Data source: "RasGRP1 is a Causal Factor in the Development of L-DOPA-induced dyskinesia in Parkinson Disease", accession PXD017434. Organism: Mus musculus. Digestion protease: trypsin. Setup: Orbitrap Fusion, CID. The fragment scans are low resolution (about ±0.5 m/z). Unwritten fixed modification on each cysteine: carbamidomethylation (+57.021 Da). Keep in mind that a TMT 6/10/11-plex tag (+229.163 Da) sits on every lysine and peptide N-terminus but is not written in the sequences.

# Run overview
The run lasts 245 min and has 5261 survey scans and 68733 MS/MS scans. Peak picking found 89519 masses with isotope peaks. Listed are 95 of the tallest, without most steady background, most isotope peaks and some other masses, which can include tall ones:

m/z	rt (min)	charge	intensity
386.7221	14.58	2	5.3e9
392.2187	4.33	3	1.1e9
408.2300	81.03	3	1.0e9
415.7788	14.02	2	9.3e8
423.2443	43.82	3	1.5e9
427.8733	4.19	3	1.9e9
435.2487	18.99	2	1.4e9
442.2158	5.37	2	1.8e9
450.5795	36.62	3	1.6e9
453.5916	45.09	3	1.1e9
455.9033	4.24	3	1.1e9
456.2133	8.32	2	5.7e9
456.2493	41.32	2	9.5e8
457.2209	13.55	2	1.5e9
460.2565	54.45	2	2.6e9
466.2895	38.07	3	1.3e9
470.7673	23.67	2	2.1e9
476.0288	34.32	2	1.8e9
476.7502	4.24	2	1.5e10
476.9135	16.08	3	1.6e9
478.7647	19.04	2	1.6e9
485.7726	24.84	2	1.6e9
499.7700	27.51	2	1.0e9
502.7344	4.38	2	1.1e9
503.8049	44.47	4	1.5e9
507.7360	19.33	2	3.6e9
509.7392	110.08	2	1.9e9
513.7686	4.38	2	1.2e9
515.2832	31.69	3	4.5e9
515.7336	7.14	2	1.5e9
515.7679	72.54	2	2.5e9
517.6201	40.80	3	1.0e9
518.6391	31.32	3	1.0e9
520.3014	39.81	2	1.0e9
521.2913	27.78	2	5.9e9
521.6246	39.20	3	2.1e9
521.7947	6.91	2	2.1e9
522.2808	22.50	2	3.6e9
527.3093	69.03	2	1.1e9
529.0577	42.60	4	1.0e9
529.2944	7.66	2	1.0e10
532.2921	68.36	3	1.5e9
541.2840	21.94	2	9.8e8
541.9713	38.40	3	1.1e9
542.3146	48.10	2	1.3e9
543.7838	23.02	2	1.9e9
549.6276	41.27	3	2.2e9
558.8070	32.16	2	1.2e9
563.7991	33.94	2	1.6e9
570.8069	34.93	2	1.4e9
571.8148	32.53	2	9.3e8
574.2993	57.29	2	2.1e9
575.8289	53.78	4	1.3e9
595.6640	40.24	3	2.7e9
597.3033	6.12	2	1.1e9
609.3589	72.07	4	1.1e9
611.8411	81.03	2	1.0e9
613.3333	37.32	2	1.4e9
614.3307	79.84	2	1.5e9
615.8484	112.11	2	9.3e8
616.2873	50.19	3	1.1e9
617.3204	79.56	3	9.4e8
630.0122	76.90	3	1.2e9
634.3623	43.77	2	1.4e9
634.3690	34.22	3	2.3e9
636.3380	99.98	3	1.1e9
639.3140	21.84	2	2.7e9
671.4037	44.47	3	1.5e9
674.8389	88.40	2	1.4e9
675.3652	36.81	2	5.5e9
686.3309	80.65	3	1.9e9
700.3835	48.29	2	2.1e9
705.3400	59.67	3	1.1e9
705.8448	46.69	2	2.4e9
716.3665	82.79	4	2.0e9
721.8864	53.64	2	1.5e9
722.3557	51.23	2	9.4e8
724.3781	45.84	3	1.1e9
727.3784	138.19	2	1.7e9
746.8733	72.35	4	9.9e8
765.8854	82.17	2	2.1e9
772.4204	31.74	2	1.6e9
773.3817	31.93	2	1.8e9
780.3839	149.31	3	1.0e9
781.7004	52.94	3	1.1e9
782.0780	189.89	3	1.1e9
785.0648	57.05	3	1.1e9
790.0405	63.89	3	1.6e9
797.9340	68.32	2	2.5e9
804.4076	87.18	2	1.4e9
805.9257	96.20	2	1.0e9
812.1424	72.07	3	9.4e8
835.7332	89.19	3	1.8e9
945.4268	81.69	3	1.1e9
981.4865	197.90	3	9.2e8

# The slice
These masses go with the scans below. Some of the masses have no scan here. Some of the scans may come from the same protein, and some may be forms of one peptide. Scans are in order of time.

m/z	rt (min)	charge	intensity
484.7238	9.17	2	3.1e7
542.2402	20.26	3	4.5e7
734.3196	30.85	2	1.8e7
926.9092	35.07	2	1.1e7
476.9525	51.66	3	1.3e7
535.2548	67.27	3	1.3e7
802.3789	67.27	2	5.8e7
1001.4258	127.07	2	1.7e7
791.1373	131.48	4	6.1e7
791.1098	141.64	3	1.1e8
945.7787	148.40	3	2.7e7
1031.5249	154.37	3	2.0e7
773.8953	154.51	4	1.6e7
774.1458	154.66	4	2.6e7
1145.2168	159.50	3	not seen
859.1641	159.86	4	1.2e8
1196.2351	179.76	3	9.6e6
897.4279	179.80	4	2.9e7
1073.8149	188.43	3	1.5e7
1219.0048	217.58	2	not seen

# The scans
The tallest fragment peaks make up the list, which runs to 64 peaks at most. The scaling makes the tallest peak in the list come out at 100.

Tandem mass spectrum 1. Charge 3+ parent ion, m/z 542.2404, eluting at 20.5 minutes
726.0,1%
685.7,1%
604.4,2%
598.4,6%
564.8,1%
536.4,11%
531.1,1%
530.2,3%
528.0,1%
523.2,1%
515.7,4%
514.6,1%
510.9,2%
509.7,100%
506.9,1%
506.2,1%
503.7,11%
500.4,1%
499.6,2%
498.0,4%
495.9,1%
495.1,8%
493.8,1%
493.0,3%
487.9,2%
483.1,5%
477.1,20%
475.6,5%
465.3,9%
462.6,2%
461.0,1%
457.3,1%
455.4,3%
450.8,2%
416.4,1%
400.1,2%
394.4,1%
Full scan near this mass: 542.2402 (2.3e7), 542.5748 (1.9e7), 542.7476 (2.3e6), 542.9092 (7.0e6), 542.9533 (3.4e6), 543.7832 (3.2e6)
Peptide call: no reliable match

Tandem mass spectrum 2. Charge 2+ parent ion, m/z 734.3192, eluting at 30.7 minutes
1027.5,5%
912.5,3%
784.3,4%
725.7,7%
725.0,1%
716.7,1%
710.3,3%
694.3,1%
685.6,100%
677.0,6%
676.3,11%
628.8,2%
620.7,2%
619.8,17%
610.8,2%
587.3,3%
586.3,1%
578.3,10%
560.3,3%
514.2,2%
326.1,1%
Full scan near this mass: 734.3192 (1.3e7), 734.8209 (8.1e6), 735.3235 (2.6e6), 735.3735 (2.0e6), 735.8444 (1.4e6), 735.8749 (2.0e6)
Peptide call: SGGESHQDQT(ph)L, almost certain
Fragment matches:
m/z 560.3: b4
m/z 784.3: b6
m/z 912.5: b7
m/z 1027.5: b8
m/z 514.2: b8^2
m/z 578.3: b9^2
m/z 586.3: y5-98
m/z 619.8: b10-98^2
m/z 685.6: precursor-98^2

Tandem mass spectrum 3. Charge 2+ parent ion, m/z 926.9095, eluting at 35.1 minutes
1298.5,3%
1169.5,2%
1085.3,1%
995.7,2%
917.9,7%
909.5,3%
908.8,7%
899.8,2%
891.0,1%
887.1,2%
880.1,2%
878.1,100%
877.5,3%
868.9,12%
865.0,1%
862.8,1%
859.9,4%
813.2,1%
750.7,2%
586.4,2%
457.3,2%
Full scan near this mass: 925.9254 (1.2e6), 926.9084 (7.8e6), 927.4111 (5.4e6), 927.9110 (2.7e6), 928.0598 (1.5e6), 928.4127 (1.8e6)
Peptide call: TGS(ph)ESSSSAGSSGSLSR, more likely than not; T(ph)GSESSSSAGSSGSLSR, less likely
Fragment matches for the leading candidate:
m/z 908.8: y10
m/z 457.3: b3-98
m/z 586.4: b4-98
m/z 878.1: precursor-98^2

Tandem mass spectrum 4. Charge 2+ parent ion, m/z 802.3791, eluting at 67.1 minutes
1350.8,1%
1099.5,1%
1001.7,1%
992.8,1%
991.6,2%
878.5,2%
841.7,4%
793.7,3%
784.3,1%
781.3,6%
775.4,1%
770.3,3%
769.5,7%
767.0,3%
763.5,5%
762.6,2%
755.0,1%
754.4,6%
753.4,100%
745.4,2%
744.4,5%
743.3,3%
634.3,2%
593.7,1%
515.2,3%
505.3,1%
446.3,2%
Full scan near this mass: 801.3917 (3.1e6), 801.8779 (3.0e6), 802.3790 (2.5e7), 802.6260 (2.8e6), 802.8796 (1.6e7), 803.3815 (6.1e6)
Peptide call: SES(ph)LDEEEK, highly likely; S(ph)ESLDEEEK, less likely
Fragment matches for the leading candidate:
m/z 505.3: y2
m/z 763.5: y4
m/z 446.3: b2
m/z 1099.5: b7
m/z 515.2: b3-98
m/z 743.3: b5-98
m/z 753.4: precursor-98^2

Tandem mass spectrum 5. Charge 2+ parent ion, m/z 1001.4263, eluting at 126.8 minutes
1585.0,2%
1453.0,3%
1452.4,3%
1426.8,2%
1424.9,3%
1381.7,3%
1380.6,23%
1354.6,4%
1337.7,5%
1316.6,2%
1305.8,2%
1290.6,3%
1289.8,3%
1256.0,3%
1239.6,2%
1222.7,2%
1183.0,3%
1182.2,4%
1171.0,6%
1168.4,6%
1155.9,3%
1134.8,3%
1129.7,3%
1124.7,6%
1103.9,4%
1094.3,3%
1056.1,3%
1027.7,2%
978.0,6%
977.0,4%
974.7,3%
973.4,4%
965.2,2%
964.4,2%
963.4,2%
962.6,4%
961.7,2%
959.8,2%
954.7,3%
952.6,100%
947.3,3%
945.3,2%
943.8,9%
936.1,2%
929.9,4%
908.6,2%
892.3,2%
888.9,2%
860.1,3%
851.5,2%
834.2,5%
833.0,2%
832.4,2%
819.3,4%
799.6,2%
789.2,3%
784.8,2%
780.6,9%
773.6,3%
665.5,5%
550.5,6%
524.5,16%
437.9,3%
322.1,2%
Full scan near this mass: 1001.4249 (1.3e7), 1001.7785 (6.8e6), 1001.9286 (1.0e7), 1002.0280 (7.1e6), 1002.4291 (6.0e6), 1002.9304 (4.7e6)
Peptide call: PQS(ph)PDLCDDDVEFR, almost certain
Fragment matches:
m/z 550.5: y4
m/z 665.5: y5
m/z 780.6: y6
m/z 1380.6: y11
m/z 1222.7: b8
m/z 1337.7: b9
m/z 524.5: b3-98
m/z 1124.7: b8-98
m/z 1239.6: b9-98
m/z 1354.6: b10-98
m/z 952.6: precursor-98^2
m/z 1381.7: y11 13C

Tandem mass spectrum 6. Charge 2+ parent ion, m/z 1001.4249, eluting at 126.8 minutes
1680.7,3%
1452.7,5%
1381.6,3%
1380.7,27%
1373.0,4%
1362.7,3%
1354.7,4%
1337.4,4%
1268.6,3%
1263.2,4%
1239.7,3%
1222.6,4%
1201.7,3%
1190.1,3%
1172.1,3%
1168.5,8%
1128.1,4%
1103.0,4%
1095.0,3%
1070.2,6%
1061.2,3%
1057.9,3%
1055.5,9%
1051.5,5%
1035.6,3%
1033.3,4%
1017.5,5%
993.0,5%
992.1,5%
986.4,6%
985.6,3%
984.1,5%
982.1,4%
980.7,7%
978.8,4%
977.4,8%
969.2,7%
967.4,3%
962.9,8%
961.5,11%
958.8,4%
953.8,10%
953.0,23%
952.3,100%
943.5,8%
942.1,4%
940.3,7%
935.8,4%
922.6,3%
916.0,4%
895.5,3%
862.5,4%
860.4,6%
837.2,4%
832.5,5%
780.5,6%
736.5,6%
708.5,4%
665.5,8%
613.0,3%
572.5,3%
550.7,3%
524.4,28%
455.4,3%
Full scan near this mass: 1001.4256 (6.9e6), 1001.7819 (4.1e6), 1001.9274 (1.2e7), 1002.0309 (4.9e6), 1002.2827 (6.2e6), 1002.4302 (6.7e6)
The same precursor as scan 5 and at about the same time. Recurring here: scan 5's b8, y5, y6 and y11.
Peptide call: PQS(ph)PDLCDDDVEFR, almost certain
Fragment matches:
m/z 665.5: y5
m/z 780.5: y6
m/z 895.5: y7
m/z 1055.5: y8
m/z 1380.7: y11
m/z 455.4: b2
m/z 1222.6: b8
m/z 1452.7: b10
m/z 1680.7: b12
m/z 1362.7: y11-18
m/z 524.4: b3-98
m/z 736.5: b5-98
m/z 1239.7: b9-98
m/z 1354.7: b10-98
m/z 952.3: precursor-98^2
m/z 1381.6: y11 13C

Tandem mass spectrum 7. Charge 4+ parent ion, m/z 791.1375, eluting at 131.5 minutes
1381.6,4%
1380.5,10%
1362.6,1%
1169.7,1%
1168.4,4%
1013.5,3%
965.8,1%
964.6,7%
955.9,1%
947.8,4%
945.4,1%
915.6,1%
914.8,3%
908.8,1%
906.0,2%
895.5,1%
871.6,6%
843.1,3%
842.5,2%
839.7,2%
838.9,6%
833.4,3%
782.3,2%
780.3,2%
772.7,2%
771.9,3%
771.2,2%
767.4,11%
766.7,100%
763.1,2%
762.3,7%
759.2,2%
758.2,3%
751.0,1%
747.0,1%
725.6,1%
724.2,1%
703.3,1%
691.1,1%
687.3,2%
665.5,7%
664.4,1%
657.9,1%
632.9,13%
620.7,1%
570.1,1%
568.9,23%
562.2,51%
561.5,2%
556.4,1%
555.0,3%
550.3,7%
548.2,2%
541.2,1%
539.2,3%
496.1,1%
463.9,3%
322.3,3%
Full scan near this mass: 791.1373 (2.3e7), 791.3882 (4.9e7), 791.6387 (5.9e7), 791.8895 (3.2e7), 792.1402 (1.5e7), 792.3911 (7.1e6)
Relative to scan 5, the neutral mass is about 1159.68 Da heavier. Recurring here: scan 5's y4, y6 and y11.
Peptide call: VARPQILEPRPQS(ph)PDLCDDDVEFR, almost certain
Fragment matches:
m/z 322.3: y2
m/z 550.3: y4
m/z 780.3: y6
m/z 1168.4: y9
m/z 1380.5: y11
m/z 1013.5: y16^2
m/z 568.9: b8^2
m/z 964.6: y16-98^2
m/z 562.2: b13-98^3
m/z 632.9: b15-98^3
m/z 766.7: precursor-98^4

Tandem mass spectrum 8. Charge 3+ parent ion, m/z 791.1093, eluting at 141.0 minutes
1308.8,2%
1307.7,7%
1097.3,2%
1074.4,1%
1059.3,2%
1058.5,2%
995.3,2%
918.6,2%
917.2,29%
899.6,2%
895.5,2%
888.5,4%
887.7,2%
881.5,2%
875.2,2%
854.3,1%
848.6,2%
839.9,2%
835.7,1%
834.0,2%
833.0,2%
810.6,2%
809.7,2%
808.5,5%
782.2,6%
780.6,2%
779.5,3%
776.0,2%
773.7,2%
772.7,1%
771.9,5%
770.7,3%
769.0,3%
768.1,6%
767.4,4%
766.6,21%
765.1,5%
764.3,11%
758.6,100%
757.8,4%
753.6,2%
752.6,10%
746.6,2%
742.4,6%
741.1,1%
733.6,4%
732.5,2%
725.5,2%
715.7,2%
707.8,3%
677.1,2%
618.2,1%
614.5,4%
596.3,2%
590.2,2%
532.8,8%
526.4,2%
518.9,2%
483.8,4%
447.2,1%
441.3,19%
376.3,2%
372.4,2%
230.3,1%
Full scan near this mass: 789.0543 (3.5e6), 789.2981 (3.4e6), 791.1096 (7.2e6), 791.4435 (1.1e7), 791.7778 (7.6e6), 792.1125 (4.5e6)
Peptide call: no confident match

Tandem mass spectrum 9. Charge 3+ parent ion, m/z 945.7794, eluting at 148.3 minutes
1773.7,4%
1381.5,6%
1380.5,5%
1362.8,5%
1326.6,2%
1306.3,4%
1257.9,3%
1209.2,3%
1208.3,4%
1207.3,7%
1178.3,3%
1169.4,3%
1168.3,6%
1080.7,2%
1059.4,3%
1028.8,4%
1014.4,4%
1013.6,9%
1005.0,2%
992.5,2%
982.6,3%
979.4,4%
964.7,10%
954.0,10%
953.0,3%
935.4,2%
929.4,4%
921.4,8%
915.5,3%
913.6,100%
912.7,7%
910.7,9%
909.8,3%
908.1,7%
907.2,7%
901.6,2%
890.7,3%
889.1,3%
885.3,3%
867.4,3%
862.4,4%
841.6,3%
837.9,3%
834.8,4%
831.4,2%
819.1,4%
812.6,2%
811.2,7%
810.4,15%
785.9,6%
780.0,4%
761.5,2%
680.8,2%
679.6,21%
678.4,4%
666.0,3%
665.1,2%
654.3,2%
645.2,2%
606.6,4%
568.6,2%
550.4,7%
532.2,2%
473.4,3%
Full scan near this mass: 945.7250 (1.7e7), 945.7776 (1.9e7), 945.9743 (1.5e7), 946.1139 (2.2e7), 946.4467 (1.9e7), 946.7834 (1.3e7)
Peptide call: PQILEPRPQS(ph)PDLCDDDVEFR, almost certain
Fragment matches:
m/z 1380.5: y11
m/z 1013.6: y16^2
m/z 810.4: b5
m/z 837.9: y14-98^2
m/z 679.6: b10-98^2
m/z 979.4: b15-98^2
m/z 964.7: y16-98^2 or y15^2
m/z 913.6: precursor-98^3
m/z 811.2: b5 13C

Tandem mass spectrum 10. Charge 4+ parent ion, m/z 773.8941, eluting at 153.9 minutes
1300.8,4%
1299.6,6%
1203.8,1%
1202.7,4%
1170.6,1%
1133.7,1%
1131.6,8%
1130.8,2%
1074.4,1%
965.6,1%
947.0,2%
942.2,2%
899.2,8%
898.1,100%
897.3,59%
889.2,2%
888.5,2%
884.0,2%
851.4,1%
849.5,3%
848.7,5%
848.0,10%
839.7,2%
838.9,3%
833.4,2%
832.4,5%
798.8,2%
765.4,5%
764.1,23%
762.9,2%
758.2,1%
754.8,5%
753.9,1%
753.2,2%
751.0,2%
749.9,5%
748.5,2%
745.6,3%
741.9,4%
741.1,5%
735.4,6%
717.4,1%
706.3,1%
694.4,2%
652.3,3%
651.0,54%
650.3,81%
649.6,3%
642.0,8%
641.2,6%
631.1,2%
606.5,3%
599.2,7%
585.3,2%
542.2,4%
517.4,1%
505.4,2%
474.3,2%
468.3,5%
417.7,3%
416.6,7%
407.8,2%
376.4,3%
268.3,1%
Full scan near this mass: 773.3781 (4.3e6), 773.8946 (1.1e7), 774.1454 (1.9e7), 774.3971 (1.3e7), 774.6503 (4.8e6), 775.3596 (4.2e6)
Peptide call: LTRESGT(ph)DFPIPAVPPGTDPETEK, more likely than not; LTRES(ph)GTDFPIPAVPPGTDPETEK, less likely; LT(ph)RESGTDFPIPAVPPGTDPETEK, less likely
Fragment matches for the leading candidate:
m/z 376.4: y1
m/z 505.4: y2
m/z 606.5: y3
m/z 832.4: y5
m/z 1202.7: y9
m/z 650.3: y10^2
m/z 764.1: b11^2
m/z 848.0: b13^2
m/z 848.7: b14-98^2
m/z 897.3: b14^2 or b15-98^2
m/z 833.4: y5 13C
m/z 1203.8: y9 13C

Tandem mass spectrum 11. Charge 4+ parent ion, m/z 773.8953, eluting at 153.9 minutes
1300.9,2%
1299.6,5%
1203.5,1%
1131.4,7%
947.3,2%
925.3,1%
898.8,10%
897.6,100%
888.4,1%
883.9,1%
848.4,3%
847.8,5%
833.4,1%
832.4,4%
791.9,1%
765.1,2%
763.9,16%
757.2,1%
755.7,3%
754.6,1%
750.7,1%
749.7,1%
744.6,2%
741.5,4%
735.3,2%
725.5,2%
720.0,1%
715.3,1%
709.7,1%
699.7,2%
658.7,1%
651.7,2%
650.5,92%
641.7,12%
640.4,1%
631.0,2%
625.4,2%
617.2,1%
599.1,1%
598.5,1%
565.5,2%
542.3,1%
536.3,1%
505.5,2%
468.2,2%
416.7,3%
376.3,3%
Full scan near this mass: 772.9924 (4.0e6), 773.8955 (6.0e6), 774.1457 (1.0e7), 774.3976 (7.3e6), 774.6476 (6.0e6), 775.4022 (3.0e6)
Peptide call: LTRES(ph)GTDFPIPAVPPGTDPETEK, about even; LTRESGT(ph)DFPIPAVPPGTDPETEK, less likely; LT(ph)RESGTDFPIPAVPPGTDPETEK, less likely
Fragment matches for the leading candidate:
m/z 376.3: y1
m/z 832.4: y5
m/z 416.7: y5^2
m/z 1299.6: y10
m/z 650.5: y10^2
m/z 847.8: b13^2
m/z 897.6: b14^2
m/z 848.4: b14-98^2
m/z 763.9: b11^2 or b12-98^2
m/z 833.4: y5 13C

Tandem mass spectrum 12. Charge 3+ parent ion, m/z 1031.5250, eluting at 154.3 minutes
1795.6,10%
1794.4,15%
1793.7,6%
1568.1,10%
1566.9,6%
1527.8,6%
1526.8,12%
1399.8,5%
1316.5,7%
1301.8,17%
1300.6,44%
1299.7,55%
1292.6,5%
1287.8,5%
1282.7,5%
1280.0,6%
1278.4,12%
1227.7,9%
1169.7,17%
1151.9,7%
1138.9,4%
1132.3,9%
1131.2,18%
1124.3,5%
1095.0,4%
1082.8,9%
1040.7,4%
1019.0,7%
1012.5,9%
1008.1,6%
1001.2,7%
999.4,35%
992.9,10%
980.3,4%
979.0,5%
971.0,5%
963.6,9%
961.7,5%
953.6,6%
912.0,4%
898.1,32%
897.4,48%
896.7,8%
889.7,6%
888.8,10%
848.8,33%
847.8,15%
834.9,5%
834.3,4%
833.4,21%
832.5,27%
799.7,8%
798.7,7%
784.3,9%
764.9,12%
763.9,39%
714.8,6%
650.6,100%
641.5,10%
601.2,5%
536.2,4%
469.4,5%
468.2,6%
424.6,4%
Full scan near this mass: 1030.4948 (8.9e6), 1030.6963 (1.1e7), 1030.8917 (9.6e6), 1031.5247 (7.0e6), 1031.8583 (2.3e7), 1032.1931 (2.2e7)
Peptide call: LTRESGT(ph)DFPIPAVPPGTDPETEK, about even; LTRES(ph)GTDFPIPAVPPGTDPETEK, less likely; LT(ph)RESGTDFPIPAVPPGTDPETEK, less likely
Fragment matches for the leading candidate:
m/z 832.5: y5
m/z 1299.7: y10
m/z 650.6: y10^2
m/z 1566.9: y13
m/z 784.3: y13^2
m/z 1169.7: b8
m/z 1526.8: b11
m/z 1131.2: b19^2
m/z 1282.7: y10-17
m/z 953.6: y16-18^2
m/z 848.8: b14-98^2
m/z 888.8: b14-18^2 or y15^2
m/z 897.4: b14^2 or b15-98^2
m/z 999.4: precursor-98^3
m/z 1300.6: y10 13C
m/z 1527.8: b11 13C

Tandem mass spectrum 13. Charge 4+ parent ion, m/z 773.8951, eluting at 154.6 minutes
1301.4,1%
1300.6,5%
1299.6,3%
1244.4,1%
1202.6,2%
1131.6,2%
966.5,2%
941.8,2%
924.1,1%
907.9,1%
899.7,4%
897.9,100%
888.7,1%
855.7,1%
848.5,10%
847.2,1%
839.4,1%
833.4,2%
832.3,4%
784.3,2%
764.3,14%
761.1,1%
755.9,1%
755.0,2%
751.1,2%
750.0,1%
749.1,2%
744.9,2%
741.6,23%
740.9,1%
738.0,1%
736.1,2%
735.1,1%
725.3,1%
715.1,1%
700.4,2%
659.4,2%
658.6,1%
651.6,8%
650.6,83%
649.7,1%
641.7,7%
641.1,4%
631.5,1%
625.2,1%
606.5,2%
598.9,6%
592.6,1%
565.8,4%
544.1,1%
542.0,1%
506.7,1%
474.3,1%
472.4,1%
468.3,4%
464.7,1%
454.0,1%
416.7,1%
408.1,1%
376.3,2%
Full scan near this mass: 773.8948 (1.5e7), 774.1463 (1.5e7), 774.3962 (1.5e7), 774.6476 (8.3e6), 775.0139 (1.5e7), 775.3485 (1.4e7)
Peptide call: LTRES(ph)GTDFPIPAVPPGTDPETEK, about even; LTRESGT(ph)DFPIPAVPPGTDPETEK, less likely; LT(ph)RESGTDFPIPAVPPGTDPETEK, less likely
Fragment matches for the leading candidate:
m/z 832.3: y5
m/z 1202.6: y9
m/z 650.6: y10^2
m/z 764.3: b11^2
m/z 897.9: b14^2
m/z 833.4: y5 13C

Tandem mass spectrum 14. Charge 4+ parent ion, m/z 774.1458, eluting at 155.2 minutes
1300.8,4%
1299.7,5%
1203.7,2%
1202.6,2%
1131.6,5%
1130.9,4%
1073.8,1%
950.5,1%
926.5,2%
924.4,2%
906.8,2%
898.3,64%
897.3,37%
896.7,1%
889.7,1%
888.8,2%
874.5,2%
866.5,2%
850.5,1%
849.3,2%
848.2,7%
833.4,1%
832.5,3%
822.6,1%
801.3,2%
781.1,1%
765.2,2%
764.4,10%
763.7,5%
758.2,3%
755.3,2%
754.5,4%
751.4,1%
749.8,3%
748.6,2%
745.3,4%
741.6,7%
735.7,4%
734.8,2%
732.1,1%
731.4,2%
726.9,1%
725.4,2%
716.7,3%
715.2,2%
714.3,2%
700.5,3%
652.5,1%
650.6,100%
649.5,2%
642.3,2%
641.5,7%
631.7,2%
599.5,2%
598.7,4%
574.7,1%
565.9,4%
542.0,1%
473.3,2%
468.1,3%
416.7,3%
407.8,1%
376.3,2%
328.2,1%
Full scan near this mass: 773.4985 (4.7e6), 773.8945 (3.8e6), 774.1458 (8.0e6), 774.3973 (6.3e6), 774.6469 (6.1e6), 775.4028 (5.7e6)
Peptide call: LTRESGT(ph)DFPIPAVPPGTDPETEK via the M+1 peak, about even; LTRES(ph)GTDFPIPAVPPGTDPETEK via the M+1 peak, less likely; LT(ph)RESGTDFPIPAVPPGTDPETEK via the M+1 peak, less likely
Fragment matches for the leading candidate:
m/z 832.5: y5
m/z 416.7: y5^2
m/z 650.6: y10^2
m/z 715.2: b11-98^2
m/z 897.3: b14^2 or b15-98^2
m/z 833.4: y5 13C

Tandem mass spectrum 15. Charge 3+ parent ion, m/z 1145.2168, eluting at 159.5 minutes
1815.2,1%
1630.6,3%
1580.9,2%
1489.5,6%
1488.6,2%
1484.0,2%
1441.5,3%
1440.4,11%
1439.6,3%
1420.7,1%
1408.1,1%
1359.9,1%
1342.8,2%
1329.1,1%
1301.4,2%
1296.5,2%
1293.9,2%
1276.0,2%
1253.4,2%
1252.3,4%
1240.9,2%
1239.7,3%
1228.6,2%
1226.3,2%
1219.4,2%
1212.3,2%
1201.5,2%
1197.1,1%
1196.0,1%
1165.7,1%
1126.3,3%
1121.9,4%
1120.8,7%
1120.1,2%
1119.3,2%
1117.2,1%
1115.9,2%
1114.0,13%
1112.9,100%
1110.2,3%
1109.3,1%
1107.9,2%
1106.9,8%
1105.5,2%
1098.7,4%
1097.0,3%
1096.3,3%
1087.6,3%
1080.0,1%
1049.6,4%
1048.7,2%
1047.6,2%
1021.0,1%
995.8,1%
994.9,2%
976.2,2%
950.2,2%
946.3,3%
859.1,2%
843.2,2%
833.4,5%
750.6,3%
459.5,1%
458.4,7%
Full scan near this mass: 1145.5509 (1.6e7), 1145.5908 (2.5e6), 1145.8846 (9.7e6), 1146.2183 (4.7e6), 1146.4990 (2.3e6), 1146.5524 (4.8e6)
Peptide call: LDPYDS(ph)SEDDKEYVGFATLPNQVHR, about even; LDPYDSS(ph)EDDKEYVGFATLPNQVHR, about even
Fragment matches for the leading candidate:
m/z 750.6: y6
m/z 1239.7: y11
m/z 994.9: y15^2
m/z 1301.4: y20^2
m/z 1440.4: y22^2
m/z 458.4: b2
m/z 833.4: b5
m/z 1087.6: b7
m/z 1252.3: y20-98^2
m/z 1293.9: b19-98^2
m/z 1112.9: precursor-98^3
m/z 459.5: b2 13C
m/z 1240.9: y11 13C

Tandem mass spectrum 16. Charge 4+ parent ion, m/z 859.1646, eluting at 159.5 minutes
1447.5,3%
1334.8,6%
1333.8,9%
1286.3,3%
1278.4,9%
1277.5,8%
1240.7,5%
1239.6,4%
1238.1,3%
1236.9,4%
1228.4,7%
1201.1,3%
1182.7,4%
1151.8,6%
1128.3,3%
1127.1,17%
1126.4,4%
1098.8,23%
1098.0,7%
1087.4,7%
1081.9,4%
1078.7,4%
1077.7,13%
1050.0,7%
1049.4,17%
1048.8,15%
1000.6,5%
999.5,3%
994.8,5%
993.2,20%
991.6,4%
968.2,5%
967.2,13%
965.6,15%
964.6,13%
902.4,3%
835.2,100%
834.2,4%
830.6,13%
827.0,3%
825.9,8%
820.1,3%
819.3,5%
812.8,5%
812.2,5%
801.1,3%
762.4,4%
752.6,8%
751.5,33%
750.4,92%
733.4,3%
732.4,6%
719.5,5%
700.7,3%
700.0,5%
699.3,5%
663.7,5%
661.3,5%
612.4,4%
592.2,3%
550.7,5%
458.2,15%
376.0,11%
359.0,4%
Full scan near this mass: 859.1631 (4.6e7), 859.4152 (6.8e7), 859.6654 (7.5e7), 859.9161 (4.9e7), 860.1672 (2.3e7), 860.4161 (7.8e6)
Peptide call: LDPY(ph)DSSEDDKEYVGFATLPNQVHR, about even; LDPYDS(ph)SEDDKEYVGFATLPNQVHR, less likely; LDPYDSS(ph)EDDKEYVGFATLPNQVHR, less likely
Fragment matches for the leading candidate:
m/z 750.4: y6
m/z 376.0: y6^2
m/z 964.6: y8
m/z 1182.7: y10
m/z 1239.6: y11
m/z 994.8: y15^2
m/z 993.2: y23^3
m/z 458.2: b2
m/z 1000.6: b6
m/z 1087.4: b7
m/z 902.4: b11^2
m/z 967.2: b12^2
m/z 1048.8: b13^2
m/z 1098.0: b14^2
m/z 1286.3: b18^2
m/z 732.4: y6-18
m/z 835.2: y20-18^3
m/z 1333.8: b19-18^2
m/z 1277.5: b18-17^2 or b18-18^2

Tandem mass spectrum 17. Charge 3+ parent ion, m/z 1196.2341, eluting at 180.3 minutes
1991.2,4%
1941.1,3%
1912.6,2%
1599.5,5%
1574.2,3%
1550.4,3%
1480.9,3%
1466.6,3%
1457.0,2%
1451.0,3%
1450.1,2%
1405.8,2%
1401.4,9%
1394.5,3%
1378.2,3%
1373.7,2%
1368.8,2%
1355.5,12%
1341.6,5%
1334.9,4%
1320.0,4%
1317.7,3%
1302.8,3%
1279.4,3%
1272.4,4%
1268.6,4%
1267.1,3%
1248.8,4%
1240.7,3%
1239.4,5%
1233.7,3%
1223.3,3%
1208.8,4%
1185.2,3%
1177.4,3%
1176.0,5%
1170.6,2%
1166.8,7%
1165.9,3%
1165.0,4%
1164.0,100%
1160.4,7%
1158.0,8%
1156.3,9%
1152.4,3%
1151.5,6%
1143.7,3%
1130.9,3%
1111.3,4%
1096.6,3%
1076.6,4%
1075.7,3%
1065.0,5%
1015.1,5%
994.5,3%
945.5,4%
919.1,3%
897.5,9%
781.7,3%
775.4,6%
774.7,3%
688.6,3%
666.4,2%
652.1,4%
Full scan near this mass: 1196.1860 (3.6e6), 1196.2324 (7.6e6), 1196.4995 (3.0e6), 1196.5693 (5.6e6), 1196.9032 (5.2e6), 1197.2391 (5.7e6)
Peptide call: IYQFPDCDS(ph)DEDEDFKLQDQALK, almost certain
Fragment matches:
m/z 688.6: y4
m/z 897.5: y11^2
m/z 1355.5: y18^2
m/z 1268.6: b8
m/z 1450.1: b19^2
m/z 1111.3: y15-98^2
m/z 1248.8: y17-98^2
m/z 1223.3: b16-98^2
m/z 1401.4: b19-98^2
m/z 1164.0: precursor-98^3

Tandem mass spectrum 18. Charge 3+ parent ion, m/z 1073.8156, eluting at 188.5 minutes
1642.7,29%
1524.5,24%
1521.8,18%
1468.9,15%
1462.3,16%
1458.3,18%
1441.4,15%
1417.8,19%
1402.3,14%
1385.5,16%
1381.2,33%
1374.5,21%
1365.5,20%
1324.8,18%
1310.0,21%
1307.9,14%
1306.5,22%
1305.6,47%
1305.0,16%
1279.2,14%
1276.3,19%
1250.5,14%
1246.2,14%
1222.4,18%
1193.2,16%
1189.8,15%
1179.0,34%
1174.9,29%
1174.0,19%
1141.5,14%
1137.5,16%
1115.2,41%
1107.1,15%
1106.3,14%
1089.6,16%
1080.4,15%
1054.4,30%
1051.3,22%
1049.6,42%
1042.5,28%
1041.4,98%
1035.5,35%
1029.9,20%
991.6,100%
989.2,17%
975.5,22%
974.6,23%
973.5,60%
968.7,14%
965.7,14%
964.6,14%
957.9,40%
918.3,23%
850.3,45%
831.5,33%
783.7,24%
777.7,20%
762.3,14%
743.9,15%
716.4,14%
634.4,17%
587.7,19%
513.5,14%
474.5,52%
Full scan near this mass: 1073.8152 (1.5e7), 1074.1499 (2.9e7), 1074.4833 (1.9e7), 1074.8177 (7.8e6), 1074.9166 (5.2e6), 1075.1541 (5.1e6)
Peptide call: unidentified

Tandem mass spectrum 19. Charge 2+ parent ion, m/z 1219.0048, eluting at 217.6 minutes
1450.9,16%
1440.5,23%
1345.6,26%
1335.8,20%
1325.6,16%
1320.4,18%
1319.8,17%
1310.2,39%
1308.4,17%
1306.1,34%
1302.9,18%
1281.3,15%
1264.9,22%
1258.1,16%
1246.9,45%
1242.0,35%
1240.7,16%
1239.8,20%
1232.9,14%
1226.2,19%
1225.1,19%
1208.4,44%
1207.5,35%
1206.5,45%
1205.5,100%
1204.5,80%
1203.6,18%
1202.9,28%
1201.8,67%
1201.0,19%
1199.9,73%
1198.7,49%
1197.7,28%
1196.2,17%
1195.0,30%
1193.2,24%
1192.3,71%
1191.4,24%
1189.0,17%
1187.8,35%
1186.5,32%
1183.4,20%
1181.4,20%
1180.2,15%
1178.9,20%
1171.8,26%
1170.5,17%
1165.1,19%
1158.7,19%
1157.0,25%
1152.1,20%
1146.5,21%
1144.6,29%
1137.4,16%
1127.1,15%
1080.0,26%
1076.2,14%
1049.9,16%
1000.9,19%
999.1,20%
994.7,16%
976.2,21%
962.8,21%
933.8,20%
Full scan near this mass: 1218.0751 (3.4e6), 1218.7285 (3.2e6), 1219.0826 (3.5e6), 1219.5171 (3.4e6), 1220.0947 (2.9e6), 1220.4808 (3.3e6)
Peptide call: unidentified

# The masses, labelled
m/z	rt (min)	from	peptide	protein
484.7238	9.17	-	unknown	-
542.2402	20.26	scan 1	unknown	-
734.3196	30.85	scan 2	SGGESHQDQT(ph)L	a variant or close relative of Arpp21
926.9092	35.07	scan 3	TGS(ph)ESSSSAGSSGSLSR (site uncertain)	Arpp21
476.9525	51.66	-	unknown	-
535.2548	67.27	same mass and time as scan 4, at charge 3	SES(ph)LDEEEK (site uncertain)	Arpp21
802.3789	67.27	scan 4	SES(ph)LDEEEK (site uncertain)	Arpp21
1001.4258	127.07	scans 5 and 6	PQS(ph)PDLCDDDVEFR	Septin4
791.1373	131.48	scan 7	VARPQILEPRPQS(ph)PDLCDDDVEFR	Septin4
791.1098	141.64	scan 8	unknown	-
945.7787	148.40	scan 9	PQILEPRPQS(ph)PDLCDDDVEFR	Septin4
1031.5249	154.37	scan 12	LTRESGT(ph)DFPIPAVPPGTDPETEK (site uncertain)	Septin4
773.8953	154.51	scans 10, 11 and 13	LTRESGT(ph)DFPIPAVPPGTDPETEK (site uncertain)	Septin4
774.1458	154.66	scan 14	LTRESGT(ph)DFPIPAVPPGTDPETEK via the M+1 peak (site uncertain)	Septin4
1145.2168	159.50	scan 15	LDPYDS(ph)SEDDKEYVGFATLPNQVHR (site uncertain)	Septin4
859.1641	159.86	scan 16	LDPY(ph)DSSEDDKEYVGFATLPNQVHR (site uncertain)	Septin4
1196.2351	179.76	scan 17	IYQFPDCDS(ph)DEDEDFKLQDQALK	Septin4
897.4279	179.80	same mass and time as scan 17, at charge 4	IYQFPDCDS(ph)DEDEDFKLQDQALK	Septin4
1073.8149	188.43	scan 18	unknown	-
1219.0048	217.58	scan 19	unknown	-

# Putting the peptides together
- Scans 2, 3 and 4: 3 peptides of cAMP-regulated phosphoprotein 21 (Arpp21, Q9DCB4) or of its close relatives.
- Scans 5, 6, 7, 9, 10, 11, 12, 13, 14, 15, 16 and 17: 6 peptides of Septin-4 (Septin4, P28661). These scans cover residues 56-79, 112-136, 317-339 and 428-451 of its 478 residues.